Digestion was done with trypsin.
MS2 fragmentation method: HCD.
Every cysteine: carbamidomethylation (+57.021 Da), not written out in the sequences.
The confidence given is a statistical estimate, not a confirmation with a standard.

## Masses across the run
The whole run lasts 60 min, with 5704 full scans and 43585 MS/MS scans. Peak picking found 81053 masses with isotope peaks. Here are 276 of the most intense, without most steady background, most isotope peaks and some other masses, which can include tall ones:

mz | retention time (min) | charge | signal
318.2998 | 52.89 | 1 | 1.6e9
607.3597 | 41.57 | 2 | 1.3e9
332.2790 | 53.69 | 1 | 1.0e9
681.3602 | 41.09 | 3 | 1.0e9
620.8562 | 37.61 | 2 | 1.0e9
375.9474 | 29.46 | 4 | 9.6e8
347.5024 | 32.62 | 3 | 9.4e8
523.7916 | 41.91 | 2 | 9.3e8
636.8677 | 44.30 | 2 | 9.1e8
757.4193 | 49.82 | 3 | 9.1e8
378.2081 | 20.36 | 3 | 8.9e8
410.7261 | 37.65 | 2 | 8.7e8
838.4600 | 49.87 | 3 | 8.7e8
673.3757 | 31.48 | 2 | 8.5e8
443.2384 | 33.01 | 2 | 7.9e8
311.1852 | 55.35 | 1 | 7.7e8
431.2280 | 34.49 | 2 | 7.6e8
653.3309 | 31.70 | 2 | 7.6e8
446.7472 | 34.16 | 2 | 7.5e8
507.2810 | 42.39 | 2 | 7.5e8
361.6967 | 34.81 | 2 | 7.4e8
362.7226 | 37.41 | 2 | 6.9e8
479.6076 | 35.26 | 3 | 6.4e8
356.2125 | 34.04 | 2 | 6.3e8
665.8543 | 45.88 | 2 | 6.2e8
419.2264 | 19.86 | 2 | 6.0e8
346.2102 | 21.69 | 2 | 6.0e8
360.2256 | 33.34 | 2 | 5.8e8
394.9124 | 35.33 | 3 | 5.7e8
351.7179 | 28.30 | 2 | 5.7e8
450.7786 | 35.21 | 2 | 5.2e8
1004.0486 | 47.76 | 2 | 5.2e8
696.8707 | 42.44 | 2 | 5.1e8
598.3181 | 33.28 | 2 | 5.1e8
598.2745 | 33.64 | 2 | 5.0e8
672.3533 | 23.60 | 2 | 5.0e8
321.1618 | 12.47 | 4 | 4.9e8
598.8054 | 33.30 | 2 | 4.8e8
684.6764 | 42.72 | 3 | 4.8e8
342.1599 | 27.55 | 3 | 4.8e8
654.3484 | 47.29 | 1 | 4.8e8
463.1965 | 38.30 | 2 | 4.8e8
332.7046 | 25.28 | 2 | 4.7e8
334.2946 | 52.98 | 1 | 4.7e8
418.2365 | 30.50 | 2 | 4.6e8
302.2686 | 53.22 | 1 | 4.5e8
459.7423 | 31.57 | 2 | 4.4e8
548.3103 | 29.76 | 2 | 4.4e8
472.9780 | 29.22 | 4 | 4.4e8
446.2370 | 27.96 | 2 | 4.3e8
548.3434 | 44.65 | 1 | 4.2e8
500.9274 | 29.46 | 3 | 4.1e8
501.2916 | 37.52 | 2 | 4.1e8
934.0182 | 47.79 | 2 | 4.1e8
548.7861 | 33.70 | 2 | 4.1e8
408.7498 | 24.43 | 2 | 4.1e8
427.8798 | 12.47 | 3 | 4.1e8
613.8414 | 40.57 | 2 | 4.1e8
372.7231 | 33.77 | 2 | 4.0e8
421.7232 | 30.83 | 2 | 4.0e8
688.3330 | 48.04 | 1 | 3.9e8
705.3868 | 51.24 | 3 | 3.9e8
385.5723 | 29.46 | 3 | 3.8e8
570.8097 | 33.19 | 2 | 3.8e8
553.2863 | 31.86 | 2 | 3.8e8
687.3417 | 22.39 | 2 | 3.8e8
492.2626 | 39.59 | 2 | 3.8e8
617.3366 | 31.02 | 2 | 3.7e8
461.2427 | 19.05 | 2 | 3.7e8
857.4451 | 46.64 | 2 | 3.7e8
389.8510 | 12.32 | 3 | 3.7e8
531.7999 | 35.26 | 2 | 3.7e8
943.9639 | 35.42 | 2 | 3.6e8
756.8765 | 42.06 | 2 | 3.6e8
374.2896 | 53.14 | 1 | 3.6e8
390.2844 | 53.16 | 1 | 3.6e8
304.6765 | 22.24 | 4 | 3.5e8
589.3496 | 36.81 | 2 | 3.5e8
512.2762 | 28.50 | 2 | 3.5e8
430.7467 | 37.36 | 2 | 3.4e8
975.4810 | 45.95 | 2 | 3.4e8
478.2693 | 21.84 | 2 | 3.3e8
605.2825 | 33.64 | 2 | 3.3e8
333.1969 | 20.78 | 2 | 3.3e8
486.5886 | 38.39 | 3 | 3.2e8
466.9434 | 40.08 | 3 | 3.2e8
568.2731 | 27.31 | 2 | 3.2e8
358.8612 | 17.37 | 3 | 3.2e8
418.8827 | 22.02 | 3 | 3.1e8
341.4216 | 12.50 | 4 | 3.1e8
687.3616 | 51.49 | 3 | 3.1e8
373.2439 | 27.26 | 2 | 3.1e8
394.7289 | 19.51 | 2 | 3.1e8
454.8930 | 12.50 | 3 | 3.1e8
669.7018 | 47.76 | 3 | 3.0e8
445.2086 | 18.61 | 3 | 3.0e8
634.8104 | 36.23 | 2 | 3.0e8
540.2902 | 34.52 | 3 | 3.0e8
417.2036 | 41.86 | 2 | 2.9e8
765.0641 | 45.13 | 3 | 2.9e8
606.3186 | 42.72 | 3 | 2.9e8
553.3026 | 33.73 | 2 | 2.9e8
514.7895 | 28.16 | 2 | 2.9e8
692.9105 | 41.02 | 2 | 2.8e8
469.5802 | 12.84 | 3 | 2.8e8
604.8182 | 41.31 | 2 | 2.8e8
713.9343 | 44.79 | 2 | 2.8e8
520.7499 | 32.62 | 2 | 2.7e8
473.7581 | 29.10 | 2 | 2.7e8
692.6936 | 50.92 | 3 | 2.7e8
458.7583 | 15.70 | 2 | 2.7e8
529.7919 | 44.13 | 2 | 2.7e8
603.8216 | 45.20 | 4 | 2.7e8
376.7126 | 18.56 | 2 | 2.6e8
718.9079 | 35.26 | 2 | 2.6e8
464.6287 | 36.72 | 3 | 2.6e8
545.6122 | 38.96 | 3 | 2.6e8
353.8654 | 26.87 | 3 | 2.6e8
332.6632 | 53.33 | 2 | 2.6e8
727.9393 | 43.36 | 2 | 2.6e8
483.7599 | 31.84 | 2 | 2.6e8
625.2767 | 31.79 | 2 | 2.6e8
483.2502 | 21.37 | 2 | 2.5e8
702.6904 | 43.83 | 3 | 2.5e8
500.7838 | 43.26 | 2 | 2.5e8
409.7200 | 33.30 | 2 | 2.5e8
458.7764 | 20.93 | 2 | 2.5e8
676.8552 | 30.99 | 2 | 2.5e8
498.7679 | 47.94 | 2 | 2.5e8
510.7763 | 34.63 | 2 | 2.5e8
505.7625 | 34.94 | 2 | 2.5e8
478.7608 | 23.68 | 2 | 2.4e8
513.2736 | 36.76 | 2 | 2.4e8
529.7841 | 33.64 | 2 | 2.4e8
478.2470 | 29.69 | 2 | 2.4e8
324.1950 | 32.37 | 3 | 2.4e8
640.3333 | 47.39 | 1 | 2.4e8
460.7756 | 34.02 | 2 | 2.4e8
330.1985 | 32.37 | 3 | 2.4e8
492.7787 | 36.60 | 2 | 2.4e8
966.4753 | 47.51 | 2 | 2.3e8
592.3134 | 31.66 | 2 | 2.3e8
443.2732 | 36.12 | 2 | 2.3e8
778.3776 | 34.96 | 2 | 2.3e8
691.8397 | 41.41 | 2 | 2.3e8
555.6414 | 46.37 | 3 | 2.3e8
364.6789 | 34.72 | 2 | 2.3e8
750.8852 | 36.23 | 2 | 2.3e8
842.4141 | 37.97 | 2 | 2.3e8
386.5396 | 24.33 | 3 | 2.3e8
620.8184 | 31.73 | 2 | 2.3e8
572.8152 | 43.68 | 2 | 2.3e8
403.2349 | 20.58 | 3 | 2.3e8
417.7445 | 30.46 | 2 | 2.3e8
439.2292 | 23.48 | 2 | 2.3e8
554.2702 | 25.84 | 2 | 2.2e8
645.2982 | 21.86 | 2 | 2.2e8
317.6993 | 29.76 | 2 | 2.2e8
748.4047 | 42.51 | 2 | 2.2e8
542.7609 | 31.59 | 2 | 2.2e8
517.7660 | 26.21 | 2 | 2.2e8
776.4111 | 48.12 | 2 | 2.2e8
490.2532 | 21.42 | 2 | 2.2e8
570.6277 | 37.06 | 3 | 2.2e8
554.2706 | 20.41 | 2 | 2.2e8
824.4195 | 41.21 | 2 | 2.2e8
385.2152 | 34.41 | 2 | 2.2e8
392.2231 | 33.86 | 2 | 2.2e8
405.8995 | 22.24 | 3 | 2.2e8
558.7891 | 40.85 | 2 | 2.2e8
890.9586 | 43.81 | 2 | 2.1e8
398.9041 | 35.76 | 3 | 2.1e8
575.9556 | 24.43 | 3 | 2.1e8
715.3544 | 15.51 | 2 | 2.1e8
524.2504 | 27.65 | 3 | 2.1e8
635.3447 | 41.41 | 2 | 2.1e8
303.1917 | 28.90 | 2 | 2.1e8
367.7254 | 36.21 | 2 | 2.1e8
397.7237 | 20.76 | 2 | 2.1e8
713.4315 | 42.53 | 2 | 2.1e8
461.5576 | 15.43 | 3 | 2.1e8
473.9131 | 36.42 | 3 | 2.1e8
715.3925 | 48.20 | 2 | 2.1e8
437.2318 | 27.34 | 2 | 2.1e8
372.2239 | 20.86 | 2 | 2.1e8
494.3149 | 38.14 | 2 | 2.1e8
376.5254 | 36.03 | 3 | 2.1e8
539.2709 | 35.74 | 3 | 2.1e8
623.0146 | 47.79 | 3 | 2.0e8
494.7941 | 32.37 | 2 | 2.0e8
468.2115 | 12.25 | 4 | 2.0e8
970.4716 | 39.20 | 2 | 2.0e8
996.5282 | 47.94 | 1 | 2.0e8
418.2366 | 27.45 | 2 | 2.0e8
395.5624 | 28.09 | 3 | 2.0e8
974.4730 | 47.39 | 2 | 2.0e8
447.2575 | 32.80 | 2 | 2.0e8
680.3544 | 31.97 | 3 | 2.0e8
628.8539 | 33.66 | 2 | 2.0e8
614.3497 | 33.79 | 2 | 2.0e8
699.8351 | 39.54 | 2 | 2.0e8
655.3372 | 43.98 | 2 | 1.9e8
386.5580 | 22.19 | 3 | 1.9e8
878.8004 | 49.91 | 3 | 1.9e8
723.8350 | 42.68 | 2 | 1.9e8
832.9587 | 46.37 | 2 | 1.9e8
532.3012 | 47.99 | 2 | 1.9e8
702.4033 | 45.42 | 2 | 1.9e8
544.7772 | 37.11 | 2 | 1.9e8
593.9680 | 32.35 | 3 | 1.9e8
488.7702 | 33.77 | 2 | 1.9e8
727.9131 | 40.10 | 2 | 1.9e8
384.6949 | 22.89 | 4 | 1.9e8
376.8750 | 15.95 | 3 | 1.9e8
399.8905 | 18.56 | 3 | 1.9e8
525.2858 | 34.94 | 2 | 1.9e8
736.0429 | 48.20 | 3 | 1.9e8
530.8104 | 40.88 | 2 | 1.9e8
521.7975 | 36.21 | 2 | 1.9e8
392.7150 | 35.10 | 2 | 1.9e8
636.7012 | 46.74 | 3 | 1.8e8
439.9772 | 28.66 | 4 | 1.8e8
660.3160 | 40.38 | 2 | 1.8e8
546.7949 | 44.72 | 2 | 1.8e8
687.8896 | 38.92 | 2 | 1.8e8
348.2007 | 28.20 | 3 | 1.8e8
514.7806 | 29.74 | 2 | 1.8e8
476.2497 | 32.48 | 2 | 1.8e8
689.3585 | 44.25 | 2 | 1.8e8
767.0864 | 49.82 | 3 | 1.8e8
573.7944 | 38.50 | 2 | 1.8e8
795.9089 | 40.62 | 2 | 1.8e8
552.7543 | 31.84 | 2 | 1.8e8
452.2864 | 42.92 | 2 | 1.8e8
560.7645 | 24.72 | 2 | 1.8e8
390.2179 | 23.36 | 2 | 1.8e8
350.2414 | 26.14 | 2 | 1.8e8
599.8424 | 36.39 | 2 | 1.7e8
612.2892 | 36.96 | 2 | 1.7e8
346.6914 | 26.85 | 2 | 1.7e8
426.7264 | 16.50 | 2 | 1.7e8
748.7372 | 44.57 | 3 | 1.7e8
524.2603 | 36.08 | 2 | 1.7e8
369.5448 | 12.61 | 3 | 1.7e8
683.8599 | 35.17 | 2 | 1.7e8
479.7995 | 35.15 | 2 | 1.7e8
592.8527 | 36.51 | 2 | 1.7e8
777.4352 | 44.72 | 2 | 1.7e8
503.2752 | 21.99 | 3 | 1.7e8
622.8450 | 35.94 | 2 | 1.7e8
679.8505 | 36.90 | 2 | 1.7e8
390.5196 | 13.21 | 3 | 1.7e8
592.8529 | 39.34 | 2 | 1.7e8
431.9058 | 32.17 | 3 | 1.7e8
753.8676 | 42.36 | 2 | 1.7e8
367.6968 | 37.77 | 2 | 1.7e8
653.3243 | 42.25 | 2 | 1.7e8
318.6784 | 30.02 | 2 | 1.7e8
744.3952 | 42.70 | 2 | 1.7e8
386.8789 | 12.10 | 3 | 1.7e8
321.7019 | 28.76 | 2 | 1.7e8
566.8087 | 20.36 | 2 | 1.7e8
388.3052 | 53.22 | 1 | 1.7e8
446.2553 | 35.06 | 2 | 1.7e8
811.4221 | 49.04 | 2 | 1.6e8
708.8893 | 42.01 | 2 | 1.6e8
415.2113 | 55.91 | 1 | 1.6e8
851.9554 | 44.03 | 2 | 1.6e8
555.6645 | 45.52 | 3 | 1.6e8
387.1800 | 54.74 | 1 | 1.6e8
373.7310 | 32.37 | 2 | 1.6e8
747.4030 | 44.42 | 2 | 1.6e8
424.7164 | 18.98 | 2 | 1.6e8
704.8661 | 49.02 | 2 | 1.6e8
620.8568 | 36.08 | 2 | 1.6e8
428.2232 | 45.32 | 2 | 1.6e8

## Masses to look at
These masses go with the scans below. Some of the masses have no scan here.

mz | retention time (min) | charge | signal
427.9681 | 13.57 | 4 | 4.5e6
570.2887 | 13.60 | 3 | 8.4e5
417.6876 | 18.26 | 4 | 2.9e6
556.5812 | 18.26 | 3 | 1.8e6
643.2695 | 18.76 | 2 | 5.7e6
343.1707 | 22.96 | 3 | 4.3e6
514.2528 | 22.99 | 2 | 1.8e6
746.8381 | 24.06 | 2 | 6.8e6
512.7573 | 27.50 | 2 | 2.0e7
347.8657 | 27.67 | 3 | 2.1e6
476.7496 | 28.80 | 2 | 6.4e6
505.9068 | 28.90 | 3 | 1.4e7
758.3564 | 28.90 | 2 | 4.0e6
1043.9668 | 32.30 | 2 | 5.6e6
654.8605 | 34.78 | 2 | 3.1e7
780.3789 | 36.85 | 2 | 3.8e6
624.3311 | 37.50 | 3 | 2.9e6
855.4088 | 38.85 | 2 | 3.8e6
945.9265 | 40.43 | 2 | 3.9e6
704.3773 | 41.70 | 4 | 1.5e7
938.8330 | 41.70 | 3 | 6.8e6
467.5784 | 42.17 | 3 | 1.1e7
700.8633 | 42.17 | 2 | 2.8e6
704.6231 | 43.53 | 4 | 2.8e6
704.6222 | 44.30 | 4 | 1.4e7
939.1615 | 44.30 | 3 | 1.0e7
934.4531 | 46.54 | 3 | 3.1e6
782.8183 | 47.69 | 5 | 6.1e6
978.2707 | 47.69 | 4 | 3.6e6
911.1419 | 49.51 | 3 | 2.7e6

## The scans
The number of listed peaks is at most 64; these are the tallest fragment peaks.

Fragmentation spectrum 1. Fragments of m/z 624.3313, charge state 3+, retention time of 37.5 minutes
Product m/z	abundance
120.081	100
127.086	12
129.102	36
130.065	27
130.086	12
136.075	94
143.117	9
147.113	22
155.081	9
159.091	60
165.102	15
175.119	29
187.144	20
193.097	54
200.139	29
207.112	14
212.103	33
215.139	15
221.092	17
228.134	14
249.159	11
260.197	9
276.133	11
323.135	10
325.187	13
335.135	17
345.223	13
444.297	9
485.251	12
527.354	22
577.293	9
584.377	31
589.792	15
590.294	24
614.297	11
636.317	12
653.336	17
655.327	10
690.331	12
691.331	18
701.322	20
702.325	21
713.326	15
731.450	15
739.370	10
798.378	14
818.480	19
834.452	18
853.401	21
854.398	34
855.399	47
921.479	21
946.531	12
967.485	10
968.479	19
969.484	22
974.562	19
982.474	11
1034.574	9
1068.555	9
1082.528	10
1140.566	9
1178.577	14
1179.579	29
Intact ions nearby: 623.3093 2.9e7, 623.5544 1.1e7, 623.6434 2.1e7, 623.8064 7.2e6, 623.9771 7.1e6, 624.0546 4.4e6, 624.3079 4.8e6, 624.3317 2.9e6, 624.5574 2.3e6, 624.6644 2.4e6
Candidates:
1. LQSHATTWGASFGGPIIK	secure
Fragment annotation: y1 (147.11) | y2 (260.20) | y3^2 (187.14) | y5 (527.35) | y6 (584.38) | y7 (731.45) | y8 (818.48) | y10 (946.53) | b7 (739.37) | b9 (982.47) | y1-18 (129.10) | y1-17 (130.09) | int. GGP (212.10) | int. GGPI (325.19) | Imm-F (120.08) | Imm-W (159.09)
Looks chimeric with: LRDPNGPFSACHAVLGPSEYFR/4 at m/z 623.30, with y1 (175.12) | y3 (485.25) | y4 (614.30) | b6 (653.34) | y5 (701.32) | y6 (798.38) | y7 (855.40) | y8 (968.48)

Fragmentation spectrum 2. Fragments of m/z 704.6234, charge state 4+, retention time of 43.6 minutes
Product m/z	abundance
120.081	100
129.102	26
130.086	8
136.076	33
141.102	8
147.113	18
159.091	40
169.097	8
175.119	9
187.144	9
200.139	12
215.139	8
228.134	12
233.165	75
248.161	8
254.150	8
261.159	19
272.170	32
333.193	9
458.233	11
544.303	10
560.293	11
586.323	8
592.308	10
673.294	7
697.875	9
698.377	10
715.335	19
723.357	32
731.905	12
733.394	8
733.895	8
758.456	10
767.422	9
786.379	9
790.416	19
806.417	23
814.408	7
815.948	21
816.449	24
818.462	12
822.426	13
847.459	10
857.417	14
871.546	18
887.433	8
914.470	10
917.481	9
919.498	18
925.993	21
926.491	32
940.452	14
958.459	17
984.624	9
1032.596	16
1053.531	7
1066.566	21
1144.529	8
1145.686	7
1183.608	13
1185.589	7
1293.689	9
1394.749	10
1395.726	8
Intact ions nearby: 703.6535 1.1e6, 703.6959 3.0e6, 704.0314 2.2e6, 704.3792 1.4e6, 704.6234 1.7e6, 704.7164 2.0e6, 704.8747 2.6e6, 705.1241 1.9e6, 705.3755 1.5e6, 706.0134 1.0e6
Candidates:
1. N(deam)GVYTHIATLNPATSEITLIKDDVTK	probable
Fragment annotation: y1 (147.11) | y2 (248.16) | y7 (818.46) | y9 (1032.60) | y10 (1145.69) | y13^2 (731.91) | y14^2 (767.42) | y15^2 (815.95) | y15^3 (544.30) | b6 (673.29) | b7 (786.38) | b8 (857.42) | b9 (958.46) | b11 (1185.59) | y1-18 (129.10) | y1-17 (130.09) | b9-18 (940.45) | b10-18 (1053.53) | Imm-Y (136.08) | y15^2 13C (816.45)

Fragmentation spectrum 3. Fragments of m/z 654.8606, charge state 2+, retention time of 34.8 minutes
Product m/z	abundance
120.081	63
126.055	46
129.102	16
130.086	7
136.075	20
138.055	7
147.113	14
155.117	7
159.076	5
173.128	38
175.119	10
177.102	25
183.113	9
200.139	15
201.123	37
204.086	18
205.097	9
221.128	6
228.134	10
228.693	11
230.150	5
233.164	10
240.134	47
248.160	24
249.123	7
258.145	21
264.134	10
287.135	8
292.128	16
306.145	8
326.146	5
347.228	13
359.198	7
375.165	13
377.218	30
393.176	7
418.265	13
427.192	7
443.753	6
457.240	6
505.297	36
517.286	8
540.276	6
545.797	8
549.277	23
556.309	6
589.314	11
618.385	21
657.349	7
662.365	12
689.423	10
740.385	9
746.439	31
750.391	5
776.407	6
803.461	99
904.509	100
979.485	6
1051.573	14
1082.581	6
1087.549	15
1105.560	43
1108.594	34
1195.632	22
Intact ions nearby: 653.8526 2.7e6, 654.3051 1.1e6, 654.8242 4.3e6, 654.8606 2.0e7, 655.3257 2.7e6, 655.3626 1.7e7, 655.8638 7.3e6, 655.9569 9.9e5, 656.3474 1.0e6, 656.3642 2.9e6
Candidates:
1. LSGFTGGAISAVTK	secure
Fragment annotation: y1 (147.11) | y2 (248.16) | y3 (347.23) | y4 (418.27) | y5 (505.30) | y6 (618.39) | y7 (689.42) | y8 (746.44) | y9 (803.46) | y10 (904.51) | y11 (1051.57) | y12 (1108.59) | y13 (1195.63) | b2 (201.12) | b3 (258.15) | y1-18 (129.10) | y1-17 (130.09) | y10-18^2 (443.75) | y11-18^2 (517.29) | y12-18^2 (545.80) | y13-18^2 (589.31) | b2-18 (183.11) | b3-18 (240.13) | a2 (173.13) | a3 (230.15) | int. TG (159.08) | int. GF-28 (177.10) | int. GF (205.10) | int. FT-28 (221.13) | int. FT (249.12) | int. TGGA (287.14) | int. SGF (292.13) | int. GFT (306.15) | int. SGFT (393.18) | Imm-F (120.08)

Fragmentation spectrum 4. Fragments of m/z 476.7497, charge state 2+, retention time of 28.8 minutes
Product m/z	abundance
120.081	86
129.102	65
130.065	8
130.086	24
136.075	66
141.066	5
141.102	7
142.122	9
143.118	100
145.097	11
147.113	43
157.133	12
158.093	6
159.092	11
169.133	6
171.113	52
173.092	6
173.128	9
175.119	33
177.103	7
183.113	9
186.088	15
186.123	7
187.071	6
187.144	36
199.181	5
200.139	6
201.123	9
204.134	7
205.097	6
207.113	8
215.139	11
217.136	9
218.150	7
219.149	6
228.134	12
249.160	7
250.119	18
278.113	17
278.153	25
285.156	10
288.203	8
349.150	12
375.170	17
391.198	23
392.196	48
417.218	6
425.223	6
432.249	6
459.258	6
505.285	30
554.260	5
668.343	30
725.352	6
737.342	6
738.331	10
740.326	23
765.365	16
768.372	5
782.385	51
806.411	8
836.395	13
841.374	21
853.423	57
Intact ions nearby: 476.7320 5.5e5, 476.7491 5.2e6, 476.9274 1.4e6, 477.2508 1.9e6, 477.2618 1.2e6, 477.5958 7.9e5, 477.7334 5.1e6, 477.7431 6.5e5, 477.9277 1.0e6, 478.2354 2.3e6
Candidates:
1. VANYLNMK	secure
Fragment annotation: y1 (147.11) | y2 (278.15) | y3 (392.20) | y4 (505.29) | y5 (668.34) | y6 (782.39) | y7 (853.42) | b2 (171.11) | b3 (285.16) | y1-18 (129.10) | y1-17 (130.09) | y3-17 (375.17) | y6-17 (765.37) | y7-17 (836.40) | a2 (143.12) | int. AN-28 (158.09) | int. AN (186.09) | int. LN-28 (200.14) | int. LN (228.13) | int. NY-28 (250.12) | int. NY (278.11) | int. ANY (349.15) | int. NYL (391.20) | Imm-Y (136.08)

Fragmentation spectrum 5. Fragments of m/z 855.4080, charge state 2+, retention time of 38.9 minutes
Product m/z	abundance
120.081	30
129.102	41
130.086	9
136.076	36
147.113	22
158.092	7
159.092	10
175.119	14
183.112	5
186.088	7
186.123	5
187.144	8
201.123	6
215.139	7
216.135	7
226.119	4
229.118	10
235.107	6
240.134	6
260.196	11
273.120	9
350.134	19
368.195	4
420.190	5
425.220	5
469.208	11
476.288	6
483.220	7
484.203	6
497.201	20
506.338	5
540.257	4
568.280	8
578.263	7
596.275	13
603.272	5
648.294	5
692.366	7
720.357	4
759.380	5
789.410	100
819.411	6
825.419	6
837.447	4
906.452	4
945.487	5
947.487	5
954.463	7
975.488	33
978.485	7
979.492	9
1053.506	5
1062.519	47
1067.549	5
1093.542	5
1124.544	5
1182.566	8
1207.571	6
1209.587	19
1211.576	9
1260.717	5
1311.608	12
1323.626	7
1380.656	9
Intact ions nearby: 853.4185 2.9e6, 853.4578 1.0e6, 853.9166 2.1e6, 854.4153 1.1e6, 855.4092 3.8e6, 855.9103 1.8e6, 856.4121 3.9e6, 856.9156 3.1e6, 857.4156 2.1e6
Candidates:
1. LDTGNFSWPSETVTR	secure
Fragment annotation: y1 (175.12) | y7 (789.41) | y8 (975.49) | y9 (1062.52) | y10 (1209.59) | y11 (1323.63) | y12 (1380.66) | b2 (229.12) | b6 (648.29) | y1-17 (158.09) | b5-18 (483.22) | b5-17 (484.20) | a2 (201.12) | int. FS (235.11) | int. TGN (273.12) | int. TGNF (420.19) | Imm-F (120.08) | Imm-W (159.09)

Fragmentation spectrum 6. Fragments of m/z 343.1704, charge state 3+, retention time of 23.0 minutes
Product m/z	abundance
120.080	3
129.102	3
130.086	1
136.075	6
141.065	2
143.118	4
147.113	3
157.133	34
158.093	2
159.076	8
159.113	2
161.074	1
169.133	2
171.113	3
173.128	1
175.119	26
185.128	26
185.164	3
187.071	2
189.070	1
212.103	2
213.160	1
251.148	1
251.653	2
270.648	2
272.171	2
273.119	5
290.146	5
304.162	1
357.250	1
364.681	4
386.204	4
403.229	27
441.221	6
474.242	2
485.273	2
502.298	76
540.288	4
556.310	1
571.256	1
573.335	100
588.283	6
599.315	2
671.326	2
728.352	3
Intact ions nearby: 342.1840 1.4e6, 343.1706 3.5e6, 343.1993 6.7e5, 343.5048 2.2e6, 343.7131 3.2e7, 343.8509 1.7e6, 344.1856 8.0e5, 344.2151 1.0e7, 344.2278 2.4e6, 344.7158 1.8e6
Candidates:
1. DALGMVHER	secure
Fragment annotation: y1 (175.12) | y2 (304.16) | y3 (441.22) | y4 (540.29) | y4^2 (270.65) | y5 (671.33) | y6 (728.35) | y6^2 (364.68) | b2 (187.07) | y1-17 (158.09) | a2 (159.08)

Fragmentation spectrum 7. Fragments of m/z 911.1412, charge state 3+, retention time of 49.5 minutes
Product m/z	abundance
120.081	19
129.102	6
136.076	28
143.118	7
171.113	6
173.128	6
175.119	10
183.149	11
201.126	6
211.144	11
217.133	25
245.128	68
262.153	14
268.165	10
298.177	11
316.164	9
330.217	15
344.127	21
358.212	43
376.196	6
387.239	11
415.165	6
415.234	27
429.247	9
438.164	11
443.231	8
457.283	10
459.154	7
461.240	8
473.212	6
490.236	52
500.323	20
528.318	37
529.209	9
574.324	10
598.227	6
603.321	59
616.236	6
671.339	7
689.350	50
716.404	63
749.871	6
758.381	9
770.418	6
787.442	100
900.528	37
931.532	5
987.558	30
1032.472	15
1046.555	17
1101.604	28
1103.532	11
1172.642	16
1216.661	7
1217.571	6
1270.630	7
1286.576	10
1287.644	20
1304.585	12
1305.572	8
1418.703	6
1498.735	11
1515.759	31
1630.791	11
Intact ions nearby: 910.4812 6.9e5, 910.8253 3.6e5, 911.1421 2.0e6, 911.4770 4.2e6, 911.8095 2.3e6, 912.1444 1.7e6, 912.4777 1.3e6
Candidates:
1. VAPFIPLSYLDPMDANSLALINNSR	secure
Fragment annotation: y1 (175.12) | y2 (262.15) | y3 (376.20) | y4 (490.24) | y5 (603.32) | y6 (716.40) | y7 (787.44) | y8 (900.53) | y9 (987.56) | y10 (1101.60) | y11 (1172.64) | y13 (1418.70) | y14 (1515.76) | y14^2 (758.38) | b2 (171.11) | b3 (268.17) | b4 (415.23) | b5 (528.32) | b11 (1216.66) | y4-17 (473.21) | y7-17 (770.42) | y12-17 (1270.63) | y14-17 (1498.74) | y14-17^2 (749.87) | a2 (143.12) | a4 (387.24) | a5 (500.32) | int. IP-28 (183.15) | int. IP (211.14) | int. PF-28 (217.13) | int. PF (245.13) | int. PLS (298.18) | int. APF (316.16) | int. DPM (344.13) | int. PFI (358.21) | int. PMDA (415.17) | int. APFI (429.25) | int. DPMD (459.15) | int. PLSY (461.24) | int. PMDAN (529.21) | int. PLSYL (574.32) | int. PMDANS (616.24) | int. PLSYLD (689.35) | Imm-F (120.08) | Imm-Y (136.08)

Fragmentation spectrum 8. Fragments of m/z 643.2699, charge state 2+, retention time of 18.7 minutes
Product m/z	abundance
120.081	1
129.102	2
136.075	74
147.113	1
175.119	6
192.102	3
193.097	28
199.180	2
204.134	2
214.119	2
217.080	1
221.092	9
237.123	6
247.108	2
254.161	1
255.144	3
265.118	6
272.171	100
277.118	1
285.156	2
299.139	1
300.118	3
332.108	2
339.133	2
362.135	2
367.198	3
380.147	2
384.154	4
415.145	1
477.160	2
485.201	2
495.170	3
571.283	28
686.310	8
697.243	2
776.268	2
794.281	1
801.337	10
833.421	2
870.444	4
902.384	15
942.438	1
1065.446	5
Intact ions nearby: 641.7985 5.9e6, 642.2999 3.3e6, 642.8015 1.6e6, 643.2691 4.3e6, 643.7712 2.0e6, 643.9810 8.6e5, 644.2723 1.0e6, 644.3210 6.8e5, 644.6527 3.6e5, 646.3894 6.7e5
Candidates:
1. GYYTDDPSDPR	secure
Fragment annotation: y1 (175.12) | y2 (272.17) | y5 (571.28) | y6 (686.31) | y7 (801.34) | y8 (902.38) | y9 (1065.45) | b2 (221.09) | b3 (384.15) | b4 (485.20) | y2-18 (254.16) | y2-17 (255.14) | b6-18 (697.24) | a2 (193.10) | int. TD (217.08) | int. YT-28 (237.12) | int. YT-18 (247.11) | int. YT (265.12) | int. DPS (300.12) | int. TDD (332.11) | int. YTD-18 (362.14) | int. YTD (380.15) | int. DDPS (415.15) | int. YTDD (495.17) | Imm-Y (136.08)

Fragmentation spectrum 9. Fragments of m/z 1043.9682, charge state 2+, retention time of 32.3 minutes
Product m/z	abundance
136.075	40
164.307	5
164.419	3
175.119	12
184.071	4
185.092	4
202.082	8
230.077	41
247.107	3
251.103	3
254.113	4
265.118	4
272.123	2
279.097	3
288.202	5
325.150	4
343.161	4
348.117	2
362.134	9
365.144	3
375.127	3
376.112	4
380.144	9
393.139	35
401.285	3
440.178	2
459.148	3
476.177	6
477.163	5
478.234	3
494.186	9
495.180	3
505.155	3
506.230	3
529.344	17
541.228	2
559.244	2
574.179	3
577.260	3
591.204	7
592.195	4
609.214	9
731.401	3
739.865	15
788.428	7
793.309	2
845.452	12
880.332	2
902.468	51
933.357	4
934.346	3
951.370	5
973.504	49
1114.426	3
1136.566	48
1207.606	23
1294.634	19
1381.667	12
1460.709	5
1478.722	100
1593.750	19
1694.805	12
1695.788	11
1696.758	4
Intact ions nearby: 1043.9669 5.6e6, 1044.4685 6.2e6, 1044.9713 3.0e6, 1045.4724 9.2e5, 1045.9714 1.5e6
Candidates:
1. NDYTDPSSAYAGGGSDQIIR	secure
Fragment annotation: y1 (175.12) | y2 (288.20) | y3 (401.29) | y4 (529.34) | y6 (731.40) | y7 (788.43) | y8 (845.45) | y9 (902.47) | y10 (973.50) | y11 (1136.57) | y12 (1207.61) | y13 (1294.63) | y14 (1381.67) | y15 (1478.72) | y15^2 (739.87) | y16 (1593.75) | y17 (1694.81) | b2 (230.08) | b3 (393.14) | b4 (494.19) | b5 (609.21) | b8 (880.33) | b9 (951.37) | b10 (1114.43) | y15-18 (1460.71) | b3-18 (375.13) | b3-17 (376.11) | b4-18 (476.18) | b4-17 (477.16) | b5-18 (591.20) | b9-18 (933.36) | b9-17 (934.35) | a2 (202.08) | a3 (365.14) | int. PS (185.09) | int. YT-18 (247.11) | int. DY-28 (251.10) | int. PSS-18 (254.11) | int. YT (265.12) | int. PSS (272.12) | int. DY (279.10) | int. PSSA (343.16) | int. DYT-18 (362.13) | int. DYT (380.14) | int. PSSAYA (577.26) | Imm-Y (136.08)

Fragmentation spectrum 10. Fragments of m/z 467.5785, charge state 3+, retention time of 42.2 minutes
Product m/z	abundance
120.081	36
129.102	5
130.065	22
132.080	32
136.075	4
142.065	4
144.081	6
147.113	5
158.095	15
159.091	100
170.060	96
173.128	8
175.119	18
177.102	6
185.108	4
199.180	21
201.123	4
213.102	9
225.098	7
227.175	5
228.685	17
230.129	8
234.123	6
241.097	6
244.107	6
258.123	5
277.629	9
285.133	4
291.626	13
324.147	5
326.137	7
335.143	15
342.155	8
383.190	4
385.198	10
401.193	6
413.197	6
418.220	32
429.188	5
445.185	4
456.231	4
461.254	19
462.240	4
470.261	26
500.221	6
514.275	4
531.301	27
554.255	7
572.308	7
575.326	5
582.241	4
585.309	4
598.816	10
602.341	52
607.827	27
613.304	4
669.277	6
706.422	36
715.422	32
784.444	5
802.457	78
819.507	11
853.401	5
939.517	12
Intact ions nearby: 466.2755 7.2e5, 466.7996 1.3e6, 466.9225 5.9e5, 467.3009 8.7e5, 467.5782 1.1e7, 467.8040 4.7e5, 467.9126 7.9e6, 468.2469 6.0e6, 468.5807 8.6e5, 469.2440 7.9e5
Candidates:
1. WAGFHSLALGWR	secure
Fragment annotation: y1 (175.12) | y3 (418.22) | y4 (531.30) | y5 (602.34) | y6 (715.42) | y7 (802.46) | y8 (939.52) | y8^2 (470.26) | y10^2 (572.31) | y11^2 (607.83) | b2 (258.12) | y1-17 (158.10) | y3-17 (401.19) | y4-17 (514.28) | y5-17 (585.31) | y7-18 (784.44) | y8-18^2 (461.25) | y11-18^2 (598.82) | a2 (230.13) | int. SL-28 (173.13) | int. SL (201.12) | int. HS (225.10) | int. GW (244.11) | int. FH (285.13) | int. GFH (342.16) | int. GFHS (429.19) | Imm-F (120.08) | Imm-W (159.09)

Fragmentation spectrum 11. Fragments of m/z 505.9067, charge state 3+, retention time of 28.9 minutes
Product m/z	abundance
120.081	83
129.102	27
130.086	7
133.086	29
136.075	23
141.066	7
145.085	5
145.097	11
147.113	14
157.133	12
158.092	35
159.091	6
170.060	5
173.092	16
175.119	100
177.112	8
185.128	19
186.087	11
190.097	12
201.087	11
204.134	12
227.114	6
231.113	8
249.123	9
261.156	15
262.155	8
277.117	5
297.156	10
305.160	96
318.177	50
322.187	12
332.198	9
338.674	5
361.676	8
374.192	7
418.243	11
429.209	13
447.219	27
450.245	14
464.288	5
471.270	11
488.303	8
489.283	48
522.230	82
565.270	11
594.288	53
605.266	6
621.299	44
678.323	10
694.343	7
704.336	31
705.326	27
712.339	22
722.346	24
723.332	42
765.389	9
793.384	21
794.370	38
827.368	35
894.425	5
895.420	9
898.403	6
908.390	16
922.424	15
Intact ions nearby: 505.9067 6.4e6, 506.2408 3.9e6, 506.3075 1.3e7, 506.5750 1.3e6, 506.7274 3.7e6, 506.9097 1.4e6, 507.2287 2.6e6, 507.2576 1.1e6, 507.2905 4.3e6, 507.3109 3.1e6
Candidates:
1. SRYDVTAEFEGGGK	secure
Fragment annotation: y1 (147.11) | y2 (204.13) | y3 (261.16) | y4 (318.18) | y5 (447.22) | y6 (594.29) | y7 (723.33) | y8 (794.37) | y9 (895.42) | b4 (522.23) | b5 (621.30) | b6 (722.35) | b6^2 (361.68) | b7 (793.38) | b8 (922.42) | y1-18 (129.10) | y1-17 (130.09) | y5-18 (429.21) | b2-17 (227.11) | b6-18 (704.34) | b6-17 (705.33) | a7 (765.39) | a8 (894.43) | int. TA-28 (145.10) | int. TA (173.09) | int. AE (201.09) | int. EF-28 (249.12) | int. EF (277.12) | Imm-F (120.08) | Imm-Y (136.08)

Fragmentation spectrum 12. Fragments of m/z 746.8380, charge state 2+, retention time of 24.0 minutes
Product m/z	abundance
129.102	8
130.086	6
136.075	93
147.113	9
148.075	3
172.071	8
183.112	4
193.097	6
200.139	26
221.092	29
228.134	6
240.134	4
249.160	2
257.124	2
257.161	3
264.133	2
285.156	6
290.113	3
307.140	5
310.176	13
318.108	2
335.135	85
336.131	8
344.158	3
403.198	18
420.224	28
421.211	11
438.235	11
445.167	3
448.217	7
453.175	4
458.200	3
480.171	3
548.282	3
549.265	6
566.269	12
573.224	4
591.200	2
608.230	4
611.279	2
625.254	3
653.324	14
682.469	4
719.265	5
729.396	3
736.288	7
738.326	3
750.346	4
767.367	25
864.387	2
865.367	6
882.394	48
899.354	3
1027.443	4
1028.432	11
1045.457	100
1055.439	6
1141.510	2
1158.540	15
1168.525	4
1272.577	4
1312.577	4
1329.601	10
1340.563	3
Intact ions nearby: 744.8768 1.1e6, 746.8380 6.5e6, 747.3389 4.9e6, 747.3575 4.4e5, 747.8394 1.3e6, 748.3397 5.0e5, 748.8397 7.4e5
Candidates:
1. YGNIYDNSQQYK	secure
Fragment annotation: y1 (147.11) | y2 (310.18) | y3 (438.24) | y5 (653.32) | y6 (767.37) | y7 (882.39) | y8 (1045.46) | y9 (1158.54) | y10 (1272.58) | y11 (1329.60) | b2 (221.09) | b3 (335.14) | b4 (448.22) | b5 (611.28) | b9 (1055.44) | y1-18 (129.10) | y1-17 (130.09) | y3-18 (420.22) | y3-17 (421.21) | y4-18 (548.28) | y4-17 (549.27) | y6-17 (750.35) | y7-18 (864.39) | y7-17 (865.37) | y8-18 (1027.44) | y8-17 (1028.43) | y9-17 (1141.51) | y11-17 (1312.58) | b3-17 (318.11) | a2 (193.10) | a3 (307.14) | precursor-17^2 (738.33) | int. GN (172.07) | int. NI-28 (200.14) | int. NI (228.13) | int. QQ (257.12) | int. GNI (285.16) | int. SQQ (344.16) | int. DNSQ (445.17) | int. NSQQ (458.20) | int. YDNS (480.17) | Imm-Y (136.08)

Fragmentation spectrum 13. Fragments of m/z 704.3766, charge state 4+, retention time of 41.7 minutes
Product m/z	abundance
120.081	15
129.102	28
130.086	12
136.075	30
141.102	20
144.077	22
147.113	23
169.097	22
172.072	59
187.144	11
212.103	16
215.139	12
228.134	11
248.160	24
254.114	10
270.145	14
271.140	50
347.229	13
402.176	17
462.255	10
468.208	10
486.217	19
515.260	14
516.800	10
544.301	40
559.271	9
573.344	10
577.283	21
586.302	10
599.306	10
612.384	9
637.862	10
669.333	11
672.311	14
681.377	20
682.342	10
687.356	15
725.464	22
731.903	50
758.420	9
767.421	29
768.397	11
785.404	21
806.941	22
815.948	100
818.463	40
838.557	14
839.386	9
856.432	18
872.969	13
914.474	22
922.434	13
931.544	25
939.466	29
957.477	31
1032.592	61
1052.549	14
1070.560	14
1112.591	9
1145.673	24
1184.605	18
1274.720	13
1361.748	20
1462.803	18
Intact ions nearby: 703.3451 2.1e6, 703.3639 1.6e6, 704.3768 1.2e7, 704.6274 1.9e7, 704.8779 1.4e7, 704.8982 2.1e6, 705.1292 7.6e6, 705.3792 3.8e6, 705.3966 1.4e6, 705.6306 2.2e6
Relative to scan 2, the neutral mass is about 0.99 Da lighter. The peaks in common include scan 2's y2, y7, y9, y10, y13^2, y14^2, y15^2 and y15^3. Shifted by that mass: scan 2's b6 to 672.31, b8 to 856.43, b9 to 957.48, b11 to 1184.61.
Candidates:
1. NGVYTHIATLNPATSEITLIKDDVTK	secure
Fragment annotation: y1 (147.11) | y2 (248.16) | y3 (347.23) | y4 (462.26) | y5 (577.28) | y7 (818.46) | y8 (931.54) | y9 (1032.59) | y9^2 (516.80) | y10 (1145.67) | y10^2 (573.34) | y11 (1274.72) | y11^2 (637.86) | y12 (1361.75) | y12^2 (681.38) | y13 (1462.80) | y13^2 (731.90) | y14^2 (767.42) | y15^2 (815.95) | y15^3 (544.30) | y16^2 (872.97) | b2 (172.07) | b3 (271.14) | b6 (672.31) | b8 (856.43) | b9 (957.48) | b10 (1070.56) | b11 (1184.61) | y1-18 (129.10) | y1-17 (130.09) | y5-18 (559.27) | y14-18^2 (758.42) | y15-18^2 (806.94) | b3-17 (254.11) | b9-18 (939.47) | b10-18 (1052.55) | a2 (144.08) | int. PA-28 (141.10) | int. PA (169.10) | int. TL-28 (187.14) | int. NP (212.10) | int. TL (215.14) | int. LN (228.13) | int. PAT (270.15) | int. YTH (402.18) | int. PATSE (486.22) | int. YTHI (515.26) | int. PATSEI (599.31) | Imm-Y (136.08)

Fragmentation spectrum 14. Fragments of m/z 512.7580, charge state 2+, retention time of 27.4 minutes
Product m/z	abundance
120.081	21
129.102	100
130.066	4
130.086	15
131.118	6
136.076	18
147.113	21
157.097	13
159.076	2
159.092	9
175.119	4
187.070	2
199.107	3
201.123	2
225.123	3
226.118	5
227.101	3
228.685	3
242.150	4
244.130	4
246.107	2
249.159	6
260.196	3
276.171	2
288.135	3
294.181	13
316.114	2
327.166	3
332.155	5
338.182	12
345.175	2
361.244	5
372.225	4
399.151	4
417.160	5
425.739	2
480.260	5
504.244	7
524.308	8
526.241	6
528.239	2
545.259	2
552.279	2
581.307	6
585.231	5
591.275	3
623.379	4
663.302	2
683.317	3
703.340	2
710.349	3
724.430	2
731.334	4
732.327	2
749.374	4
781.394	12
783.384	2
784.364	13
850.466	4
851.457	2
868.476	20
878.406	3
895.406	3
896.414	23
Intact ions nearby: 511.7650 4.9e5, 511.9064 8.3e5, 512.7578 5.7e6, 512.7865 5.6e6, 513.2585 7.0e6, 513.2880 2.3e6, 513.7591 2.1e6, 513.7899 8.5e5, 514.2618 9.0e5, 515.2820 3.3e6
Candidates:
1. KDAETWFK	secure
Fragment annotation: y1 (147.11) | y2 (294.18) | y3 (480.26) | y4 (581.31) | y5 (710.35) | y6 (781.39) | y7 (896.41) | b2 (244.13) | b5 (545.26) | b6 (731.33) | b7 (878.41) | y1-18 (129.10) | y1-17 (130.09) | y2-18 (276.17) | b2-18 (226.12) | b2-17 (227.10) | a6 (703.34) | precursor-17^2 (504.24) | int. DAE (316.11) | int. DAET (417.16) | Imm-F (120.08) | Imm-W (159.09)

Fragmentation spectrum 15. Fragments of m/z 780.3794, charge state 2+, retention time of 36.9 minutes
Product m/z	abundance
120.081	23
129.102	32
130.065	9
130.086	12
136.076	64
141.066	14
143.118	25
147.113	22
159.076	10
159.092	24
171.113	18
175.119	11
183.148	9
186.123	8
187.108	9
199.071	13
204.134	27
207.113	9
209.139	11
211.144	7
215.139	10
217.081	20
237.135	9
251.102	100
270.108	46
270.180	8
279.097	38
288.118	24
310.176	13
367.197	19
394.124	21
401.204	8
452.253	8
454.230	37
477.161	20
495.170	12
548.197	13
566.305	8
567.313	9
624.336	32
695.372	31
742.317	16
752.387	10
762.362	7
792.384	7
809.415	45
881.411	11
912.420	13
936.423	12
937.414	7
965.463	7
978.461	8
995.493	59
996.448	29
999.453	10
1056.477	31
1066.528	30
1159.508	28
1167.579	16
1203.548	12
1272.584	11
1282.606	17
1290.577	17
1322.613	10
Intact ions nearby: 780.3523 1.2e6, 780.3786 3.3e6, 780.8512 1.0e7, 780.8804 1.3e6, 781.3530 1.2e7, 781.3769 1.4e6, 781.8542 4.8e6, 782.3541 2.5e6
Candidates:
1. GIVSFGSGLGCNTYK	secure
Fragment annotation: y1 (147.11) | y2 (310.18) | y6 (742.32) | y8 (912.42) | y9 (999.45) | y10 (1056.48) | y11 (1203.55) | y12 (1290.58) | b2 (171.11) | b3 (270.18) | y1-18 (129.10) | y1-17 (130.09) | a2 (143.12) | Imm-F (120.08) | Imm-Y (136.08)

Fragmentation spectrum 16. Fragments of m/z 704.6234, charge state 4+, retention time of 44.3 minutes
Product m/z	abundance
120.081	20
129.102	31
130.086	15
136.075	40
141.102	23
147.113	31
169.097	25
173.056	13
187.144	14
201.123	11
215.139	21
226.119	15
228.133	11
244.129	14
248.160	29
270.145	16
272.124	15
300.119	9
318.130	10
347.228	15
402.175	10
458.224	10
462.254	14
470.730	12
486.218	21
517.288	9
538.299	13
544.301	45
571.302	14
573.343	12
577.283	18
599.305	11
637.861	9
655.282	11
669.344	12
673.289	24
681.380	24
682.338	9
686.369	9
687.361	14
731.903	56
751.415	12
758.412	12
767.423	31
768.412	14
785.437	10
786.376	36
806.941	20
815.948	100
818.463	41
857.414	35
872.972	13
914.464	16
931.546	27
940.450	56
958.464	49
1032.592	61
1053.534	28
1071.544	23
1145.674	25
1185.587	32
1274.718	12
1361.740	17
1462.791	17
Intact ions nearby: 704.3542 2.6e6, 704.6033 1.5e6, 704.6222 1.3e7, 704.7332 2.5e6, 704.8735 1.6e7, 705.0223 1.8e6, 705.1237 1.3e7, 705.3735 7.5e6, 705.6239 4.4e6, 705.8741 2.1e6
The same precursor as scan 2. Recurring here: scan 2's y2, y7, y9, y10, y13^2, y14^2, y15^2 and y15^3.
Candidates:
1. N(deam)GVYTHIATLNPATSEITLIKDDVTK	secure
Fragment annotation: y1 (147.11) | y2 (248.16) | y3 (347.23) | y4 (462.25) | y5 (577.28) | y7 (818.46) | y8 (931.55) | y9 (1032.59) | y10 (1145.67) | y10^2 (573.34) | y11 (1274.72) | y11^2 (637.86) | y12 (1361.74) | y12^2 (681.38) | y13 (1462.79) | y13^2 (731.90) | y14^2 (767.42) | y15^2 (815.95) | y15^3 (544.30) | y16^2 (872.97) | b2 (173.06) | b3 (272.12) | b6 (673.29) | b7 (786.38) | b8 (857.41) | b9 (958.46) | b10 (1071.54) | b11 (1185.59) | y1-18 (129.10) | y1-17 (130.09) | y6-18 (687.36) | y14-18^2 (758.41) | y15-18^2 (806.94) | b6-18 (655.28) | b9-18 (940.45) | b9-18^2 (470.73) | b10-18 (1053.53) | a3 (244.13) | int. PA-28 (141.10) | int. PA (169.10) | int. TL-28 (187.14) | int. VT (201.12) | int. TL (215.14) | int. LN (228.13) | int. PAT (270.15) | int. TSE-18 (300.12) | int. TSE (318.13) | int. YTH (402.18) | int. KDDV (458.22) | int. PATSE (486.22) | int. PATSEI (599.31) | Imm-Y (136.08)

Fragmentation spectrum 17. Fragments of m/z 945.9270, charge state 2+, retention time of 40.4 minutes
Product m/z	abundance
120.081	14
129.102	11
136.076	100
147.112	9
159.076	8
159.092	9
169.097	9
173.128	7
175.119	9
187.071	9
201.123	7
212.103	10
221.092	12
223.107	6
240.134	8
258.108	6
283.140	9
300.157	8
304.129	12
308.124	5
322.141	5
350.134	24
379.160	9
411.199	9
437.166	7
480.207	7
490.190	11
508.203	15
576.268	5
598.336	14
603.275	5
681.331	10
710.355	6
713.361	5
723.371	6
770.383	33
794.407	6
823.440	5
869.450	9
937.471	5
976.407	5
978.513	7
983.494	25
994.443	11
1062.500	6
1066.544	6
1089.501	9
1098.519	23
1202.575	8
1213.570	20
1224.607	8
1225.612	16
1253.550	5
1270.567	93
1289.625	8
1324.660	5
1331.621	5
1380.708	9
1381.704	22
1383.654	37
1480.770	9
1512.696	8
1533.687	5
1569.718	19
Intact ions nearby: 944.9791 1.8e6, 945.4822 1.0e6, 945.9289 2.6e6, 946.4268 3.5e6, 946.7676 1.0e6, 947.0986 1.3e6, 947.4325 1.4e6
Candidates:
1. ASYGEIGDDNVGDRFLY	secure
Fragment annotation: y4 (598.34) | y5 (713.36) | y6 (770.38) | y7 (869.45) | y8 (983.49) | y9 (1098.52) | y11 (1270.57) | y12 (1383.65) | y13 (1512.70) | y14 (1569.72) | b2 (159.08) | b3 (322.14) | b4 (379.16) | b5 (508.20) | y11-17 (1253.55) | b3-18 (304.13) | b5-18 (490.19) | b6-18 (603.28) | a5 (480.21) | int. GE (187.07) | int. YG (221.09) | int. GEI (300.16) | int. SYG (308.12) | int. YGE (350.13) | int. SYGE (437.17) | Imm-F (120.08) | Imm-Y (136.08)

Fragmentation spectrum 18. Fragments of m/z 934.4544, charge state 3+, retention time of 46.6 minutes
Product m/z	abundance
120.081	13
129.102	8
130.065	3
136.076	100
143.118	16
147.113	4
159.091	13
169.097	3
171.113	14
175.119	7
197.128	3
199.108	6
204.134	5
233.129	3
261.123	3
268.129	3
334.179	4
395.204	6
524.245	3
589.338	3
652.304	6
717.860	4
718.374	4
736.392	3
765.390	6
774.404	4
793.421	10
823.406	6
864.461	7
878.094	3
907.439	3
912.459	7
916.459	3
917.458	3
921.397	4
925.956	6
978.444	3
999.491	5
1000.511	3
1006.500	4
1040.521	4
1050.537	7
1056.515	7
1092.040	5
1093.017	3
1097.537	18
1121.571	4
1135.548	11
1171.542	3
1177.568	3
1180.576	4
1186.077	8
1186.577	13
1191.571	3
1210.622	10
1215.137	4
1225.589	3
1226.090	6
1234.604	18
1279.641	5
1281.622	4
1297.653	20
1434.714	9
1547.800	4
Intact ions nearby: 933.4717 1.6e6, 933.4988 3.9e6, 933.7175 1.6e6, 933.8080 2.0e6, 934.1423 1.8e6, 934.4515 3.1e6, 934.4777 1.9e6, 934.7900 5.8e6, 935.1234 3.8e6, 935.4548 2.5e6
Candidates:
1. GIYPTSANFSTDLHSLGQFIQEGYR	secure
Fragment annotation: y1 (175.12) | y3 (395.20) | y4 (524.25) | y5 (652.30) | y6 (765.39) | y7 (912.46) | y8 (1040.52) | y9 (1097.54) | y10 (1210.62) | y11 (1297.65) | y12 (1434.71) | y12^2 (717.86) | y13 (1547.80) | y13^2 (774.40) | y16^2 (925.96) | y17^2 (999.49) | y18^2 (1056.52) | y19^2 (1092.04) | y20^2 (1135.55) | y21^2 (1186.08) | y22^2 (1234.60) | b2 (171.11) | b3 (334.18) | y11-18 (1279.64) | y14-17^2 (823.41) | y21-17^2 (1177.57) | y22-18^2 (1225.59) | y22-17^2 (1226.09) | a2 (143.12) | int. PT (199.11) | int. YP-28 (233.13) | int. YP (261.12) | Imm-F (120.08) | Imm-Y (136.08) | y21^2 13C (1186.58)

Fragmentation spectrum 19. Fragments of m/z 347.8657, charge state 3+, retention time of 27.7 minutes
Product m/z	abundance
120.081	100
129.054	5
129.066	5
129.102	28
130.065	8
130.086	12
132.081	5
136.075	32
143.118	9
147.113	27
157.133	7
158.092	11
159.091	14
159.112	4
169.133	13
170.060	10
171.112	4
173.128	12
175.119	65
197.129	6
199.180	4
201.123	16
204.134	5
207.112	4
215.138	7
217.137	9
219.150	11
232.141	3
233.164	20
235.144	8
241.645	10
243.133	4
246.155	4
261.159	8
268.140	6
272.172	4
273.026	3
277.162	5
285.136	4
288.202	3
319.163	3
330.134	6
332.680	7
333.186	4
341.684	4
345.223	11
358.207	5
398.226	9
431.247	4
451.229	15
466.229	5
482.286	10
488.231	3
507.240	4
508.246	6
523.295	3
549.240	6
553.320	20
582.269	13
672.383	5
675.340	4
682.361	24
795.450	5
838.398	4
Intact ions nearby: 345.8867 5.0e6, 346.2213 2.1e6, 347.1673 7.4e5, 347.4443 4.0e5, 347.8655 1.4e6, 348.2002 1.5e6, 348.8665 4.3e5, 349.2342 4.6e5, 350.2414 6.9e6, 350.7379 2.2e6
Candidates:
1. VFLEAHGIR	secure
Fragment annotation: y1 (175.12) | y2 (288.20) | y3 (345.22) | y4 (482.29) | y4^2 (241.65) | y5 (553.32) | y5^2 (277.16) | y6 (682.36) | y6^2 (341.68) | y7 (795.45) | y7^2 (398.23) | y1-17 (158.09) | y6-18^2 (332.68) | a2 (219.15) | int. GI-28 (143.12) | int. GI (171.11) | int. LE-28 (215.14) | int. FL-28 (233.16) | int. LE (243.13) | int. FL (261.16) | int. LEAH (451.23) | Imm-F (120.08)

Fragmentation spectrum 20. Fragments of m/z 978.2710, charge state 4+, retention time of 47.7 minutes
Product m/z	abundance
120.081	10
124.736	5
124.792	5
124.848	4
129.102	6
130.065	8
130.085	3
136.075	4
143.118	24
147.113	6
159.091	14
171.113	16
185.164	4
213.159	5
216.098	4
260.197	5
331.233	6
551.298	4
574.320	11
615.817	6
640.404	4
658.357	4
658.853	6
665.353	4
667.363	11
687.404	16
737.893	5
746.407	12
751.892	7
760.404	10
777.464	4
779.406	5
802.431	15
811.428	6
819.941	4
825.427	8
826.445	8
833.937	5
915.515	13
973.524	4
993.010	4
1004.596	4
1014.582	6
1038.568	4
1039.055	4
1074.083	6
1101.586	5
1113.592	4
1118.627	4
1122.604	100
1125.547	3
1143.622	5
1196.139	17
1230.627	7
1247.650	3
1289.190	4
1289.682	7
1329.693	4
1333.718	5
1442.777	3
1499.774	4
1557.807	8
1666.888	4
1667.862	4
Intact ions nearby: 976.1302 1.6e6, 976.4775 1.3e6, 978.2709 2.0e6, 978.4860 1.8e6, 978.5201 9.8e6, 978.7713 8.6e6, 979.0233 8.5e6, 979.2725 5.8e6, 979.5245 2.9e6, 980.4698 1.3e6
Candidates:
1. AVLDKLHNLNTNWFPAGSRPFIFQEVIDLGGEAIK	secure
Fragment annotation: y1 (147.11) | y2 (260.20) | y3 (331.23) | y6 (574.32) | y7 (687.40) | y8 (802.43) | y9 (915.52) | y10 (1014.58) | y11 (1143.62) | y19^2 (1038.57) | y20^2 (1074.08) | y21^2 (1122.60) | y22^2 (1196.14) | y23^2 (1289.19) | b2 (171.11) | b6 (640.40) | b7 (777.46) | b9 (1004.60) | b10 (1118.63) | b12 (1333.72) | b12^2 (667.36) | b13^2 (760.40) | b14 (1666.89) | b14^2 (833.94) | y1-18 (129.10) | y1-17 (130.09) | y21-18^2 (1113.59) | b12-18^2 (658.36) | b12-17^2 (658.85) | b13-17^2 (751.89) | b14-17^2 (825.43) | a2 (143.12) | int. VL-28 (185.16) | int. VL (213.16) | int. NT (216.10) | Imm-F (120.08) | Imm-W (159.09) | y23^2 13C (1289.68)

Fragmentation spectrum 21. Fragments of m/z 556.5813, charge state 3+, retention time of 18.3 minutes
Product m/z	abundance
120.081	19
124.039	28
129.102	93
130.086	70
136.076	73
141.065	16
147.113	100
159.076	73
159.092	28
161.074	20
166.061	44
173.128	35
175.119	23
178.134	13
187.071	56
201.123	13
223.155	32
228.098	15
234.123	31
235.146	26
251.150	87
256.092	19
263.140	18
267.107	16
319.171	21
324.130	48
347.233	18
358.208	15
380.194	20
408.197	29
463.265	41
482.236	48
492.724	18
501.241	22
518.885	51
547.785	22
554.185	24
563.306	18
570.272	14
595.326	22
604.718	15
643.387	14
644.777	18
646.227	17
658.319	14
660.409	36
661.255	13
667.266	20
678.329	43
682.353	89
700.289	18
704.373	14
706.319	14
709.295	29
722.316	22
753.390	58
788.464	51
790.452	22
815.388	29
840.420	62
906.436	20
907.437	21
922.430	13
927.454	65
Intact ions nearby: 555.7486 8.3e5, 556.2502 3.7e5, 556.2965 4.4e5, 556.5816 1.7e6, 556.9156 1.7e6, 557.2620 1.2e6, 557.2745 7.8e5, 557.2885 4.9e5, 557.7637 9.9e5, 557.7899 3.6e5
Candidates:
1. LHEGDDWHDTDTVK	secure
Fragment annotation: y1 (147.11) | y3 (347.23) | y5 (563.31) | y6 (678.33) | y7 (815.39) | y7^2 (408.20) | y8^2 (501.24) | y11^2 (644.78) | y12^2 (709.30) | y13^3 (518.89) | b2 (251.15) | b3 (380.19) | b6 (667.27) | b11^2 (661.26) | y1-18 (129.10) | y1-17 (130.09) | y8-17^2 (492.72) | y12-18^2 (700.29) | a2 (223.16) | int. HEG (324.13) | Imm-W (159.09)

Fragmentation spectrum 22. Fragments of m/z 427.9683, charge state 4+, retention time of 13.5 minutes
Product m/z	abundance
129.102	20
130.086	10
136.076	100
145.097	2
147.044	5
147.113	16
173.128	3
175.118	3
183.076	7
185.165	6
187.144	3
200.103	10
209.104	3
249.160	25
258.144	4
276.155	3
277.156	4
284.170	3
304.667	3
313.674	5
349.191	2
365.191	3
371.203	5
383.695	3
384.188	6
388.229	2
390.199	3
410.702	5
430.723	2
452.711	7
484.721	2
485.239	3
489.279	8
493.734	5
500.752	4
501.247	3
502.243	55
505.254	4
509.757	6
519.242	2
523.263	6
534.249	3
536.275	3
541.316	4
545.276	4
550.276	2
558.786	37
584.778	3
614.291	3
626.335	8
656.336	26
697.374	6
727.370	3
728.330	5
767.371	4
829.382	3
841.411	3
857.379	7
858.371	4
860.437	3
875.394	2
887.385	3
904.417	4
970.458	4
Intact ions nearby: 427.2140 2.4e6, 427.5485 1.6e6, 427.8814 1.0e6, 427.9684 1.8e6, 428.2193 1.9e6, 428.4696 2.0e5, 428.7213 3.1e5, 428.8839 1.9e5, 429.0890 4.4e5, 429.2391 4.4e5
Candidates:
1. VQHASPAGTYAHTVNR	secure
Fragment annotation: y1 (175.12) | y3 (388.23) | y4 (489.28) | y5 (626.34) | y5^2 (313.67) | y6 (697.37) | y6^2 (349.19) | y7 (860.44) | y7^2 (430.72) | y9^2 (509.76) | y10^2 (545.28) | b3 (365.19) | b5 (523.26) | y3-17 (371.20) | y5-18^2 (304.67) | y9-18^2 (500.75) | y9-17^2 (501.25) | y10-18^2 (536.28) | b5-18 (505.25) | Imm-Y (136.08)

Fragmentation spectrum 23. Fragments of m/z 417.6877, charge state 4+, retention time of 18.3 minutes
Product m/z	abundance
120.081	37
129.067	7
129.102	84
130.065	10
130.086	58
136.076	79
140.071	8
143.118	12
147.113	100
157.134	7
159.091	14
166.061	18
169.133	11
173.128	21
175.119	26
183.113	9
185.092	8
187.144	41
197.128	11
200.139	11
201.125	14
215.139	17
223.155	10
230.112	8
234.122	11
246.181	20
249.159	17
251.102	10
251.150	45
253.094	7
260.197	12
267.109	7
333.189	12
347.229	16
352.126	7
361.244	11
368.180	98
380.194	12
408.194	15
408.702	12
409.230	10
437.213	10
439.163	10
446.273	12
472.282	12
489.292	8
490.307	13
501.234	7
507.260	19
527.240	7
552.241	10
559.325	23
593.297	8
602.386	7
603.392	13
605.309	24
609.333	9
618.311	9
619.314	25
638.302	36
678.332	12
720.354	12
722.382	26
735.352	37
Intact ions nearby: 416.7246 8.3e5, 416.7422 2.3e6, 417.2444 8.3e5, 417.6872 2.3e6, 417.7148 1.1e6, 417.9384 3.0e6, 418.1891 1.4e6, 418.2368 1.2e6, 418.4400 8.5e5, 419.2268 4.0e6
Same neutral mass as scan 21, at another charge and at about the same time. Shared peaks include that scan's b2, b3, y1, y3, y6, y7^2 and y8^2.
Candidates:
1. LHEGDDWHDTDTVK	secure
Fragment annotation: y1 (147.11) | y2 (246.18) | y3 (347.23) | y6 (678.33) | y7^2 (408.19) | y8^2 (501.23) | b2 (251.15) | b3 (380.19) | b4 (437.21) | b5 (552.24) | y1-18 (129.10) | y1-17 (130.09) | a2 (223.16) | Imm-W (159.09)

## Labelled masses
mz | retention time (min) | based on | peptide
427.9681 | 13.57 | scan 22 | VQHASPAGTYAHTVNR
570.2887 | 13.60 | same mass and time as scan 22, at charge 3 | VQHASPAGTYAHTVNR
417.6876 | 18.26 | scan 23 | LHEGDDWHDTDTVK
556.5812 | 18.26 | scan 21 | LHEGDDWHDTDTVK
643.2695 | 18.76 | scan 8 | GYYTDDPSDPR
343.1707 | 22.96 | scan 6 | DALGMVHER
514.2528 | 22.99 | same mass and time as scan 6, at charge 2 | DALGMVHER
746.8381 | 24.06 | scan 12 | YGNIYDNSQQYK
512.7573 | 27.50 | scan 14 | KDAETWFK
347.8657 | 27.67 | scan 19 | VFLEAHGIR
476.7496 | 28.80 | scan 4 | VANYLNMK
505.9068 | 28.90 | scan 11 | SRYDVTAEFEGGGK
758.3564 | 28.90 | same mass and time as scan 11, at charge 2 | SRYDVTAEFEGGGK
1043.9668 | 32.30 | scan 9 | NDYTDPSSAYAGGGSDQIIR
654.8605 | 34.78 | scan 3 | LSGFTGGAISAVTK
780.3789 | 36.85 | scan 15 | GIVSFGSGLGCNTYK
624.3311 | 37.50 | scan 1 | LQSHATTWGASFGGPIIK
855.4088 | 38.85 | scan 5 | LDTGNFSWPSETVTR
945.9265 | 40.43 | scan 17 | ASYGEIGDDNVGDRFLY
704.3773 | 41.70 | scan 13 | NGVYTHIATLNPATSEITLIKDDVTK
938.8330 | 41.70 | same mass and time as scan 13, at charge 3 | NGVYTHIATLNPATSEITLIKDDVTK
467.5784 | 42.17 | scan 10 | WAGFHSLALGWR
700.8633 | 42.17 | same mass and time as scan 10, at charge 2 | WAGFHSLALGWR
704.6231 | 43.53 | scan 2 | N(deam)GVYTHIATLNPATSEITLIKDDVTK
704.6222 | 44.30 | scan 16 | N(deam)GVYTHIATLNPATSEITLIKDDVTK
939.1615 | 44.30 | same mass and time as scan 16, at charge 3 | N(deam)GVYTHIATLNPATSEITLIKDDVTK
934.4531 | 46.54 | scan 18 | GIYPTSANFSTDLHSLGQFIQEGYR
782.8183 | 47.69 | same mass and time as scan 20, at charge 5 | AVLDKLHNLNTNWFPAGSRPFIFQEVIDLGGEAIK
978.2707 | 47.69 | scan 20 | AVLDKLHNLNTNWFPAGSRPFIFQEVIDLGGEAIK
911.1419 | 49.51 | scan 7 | VAPFIPLSYLDPMDANSLALINNSR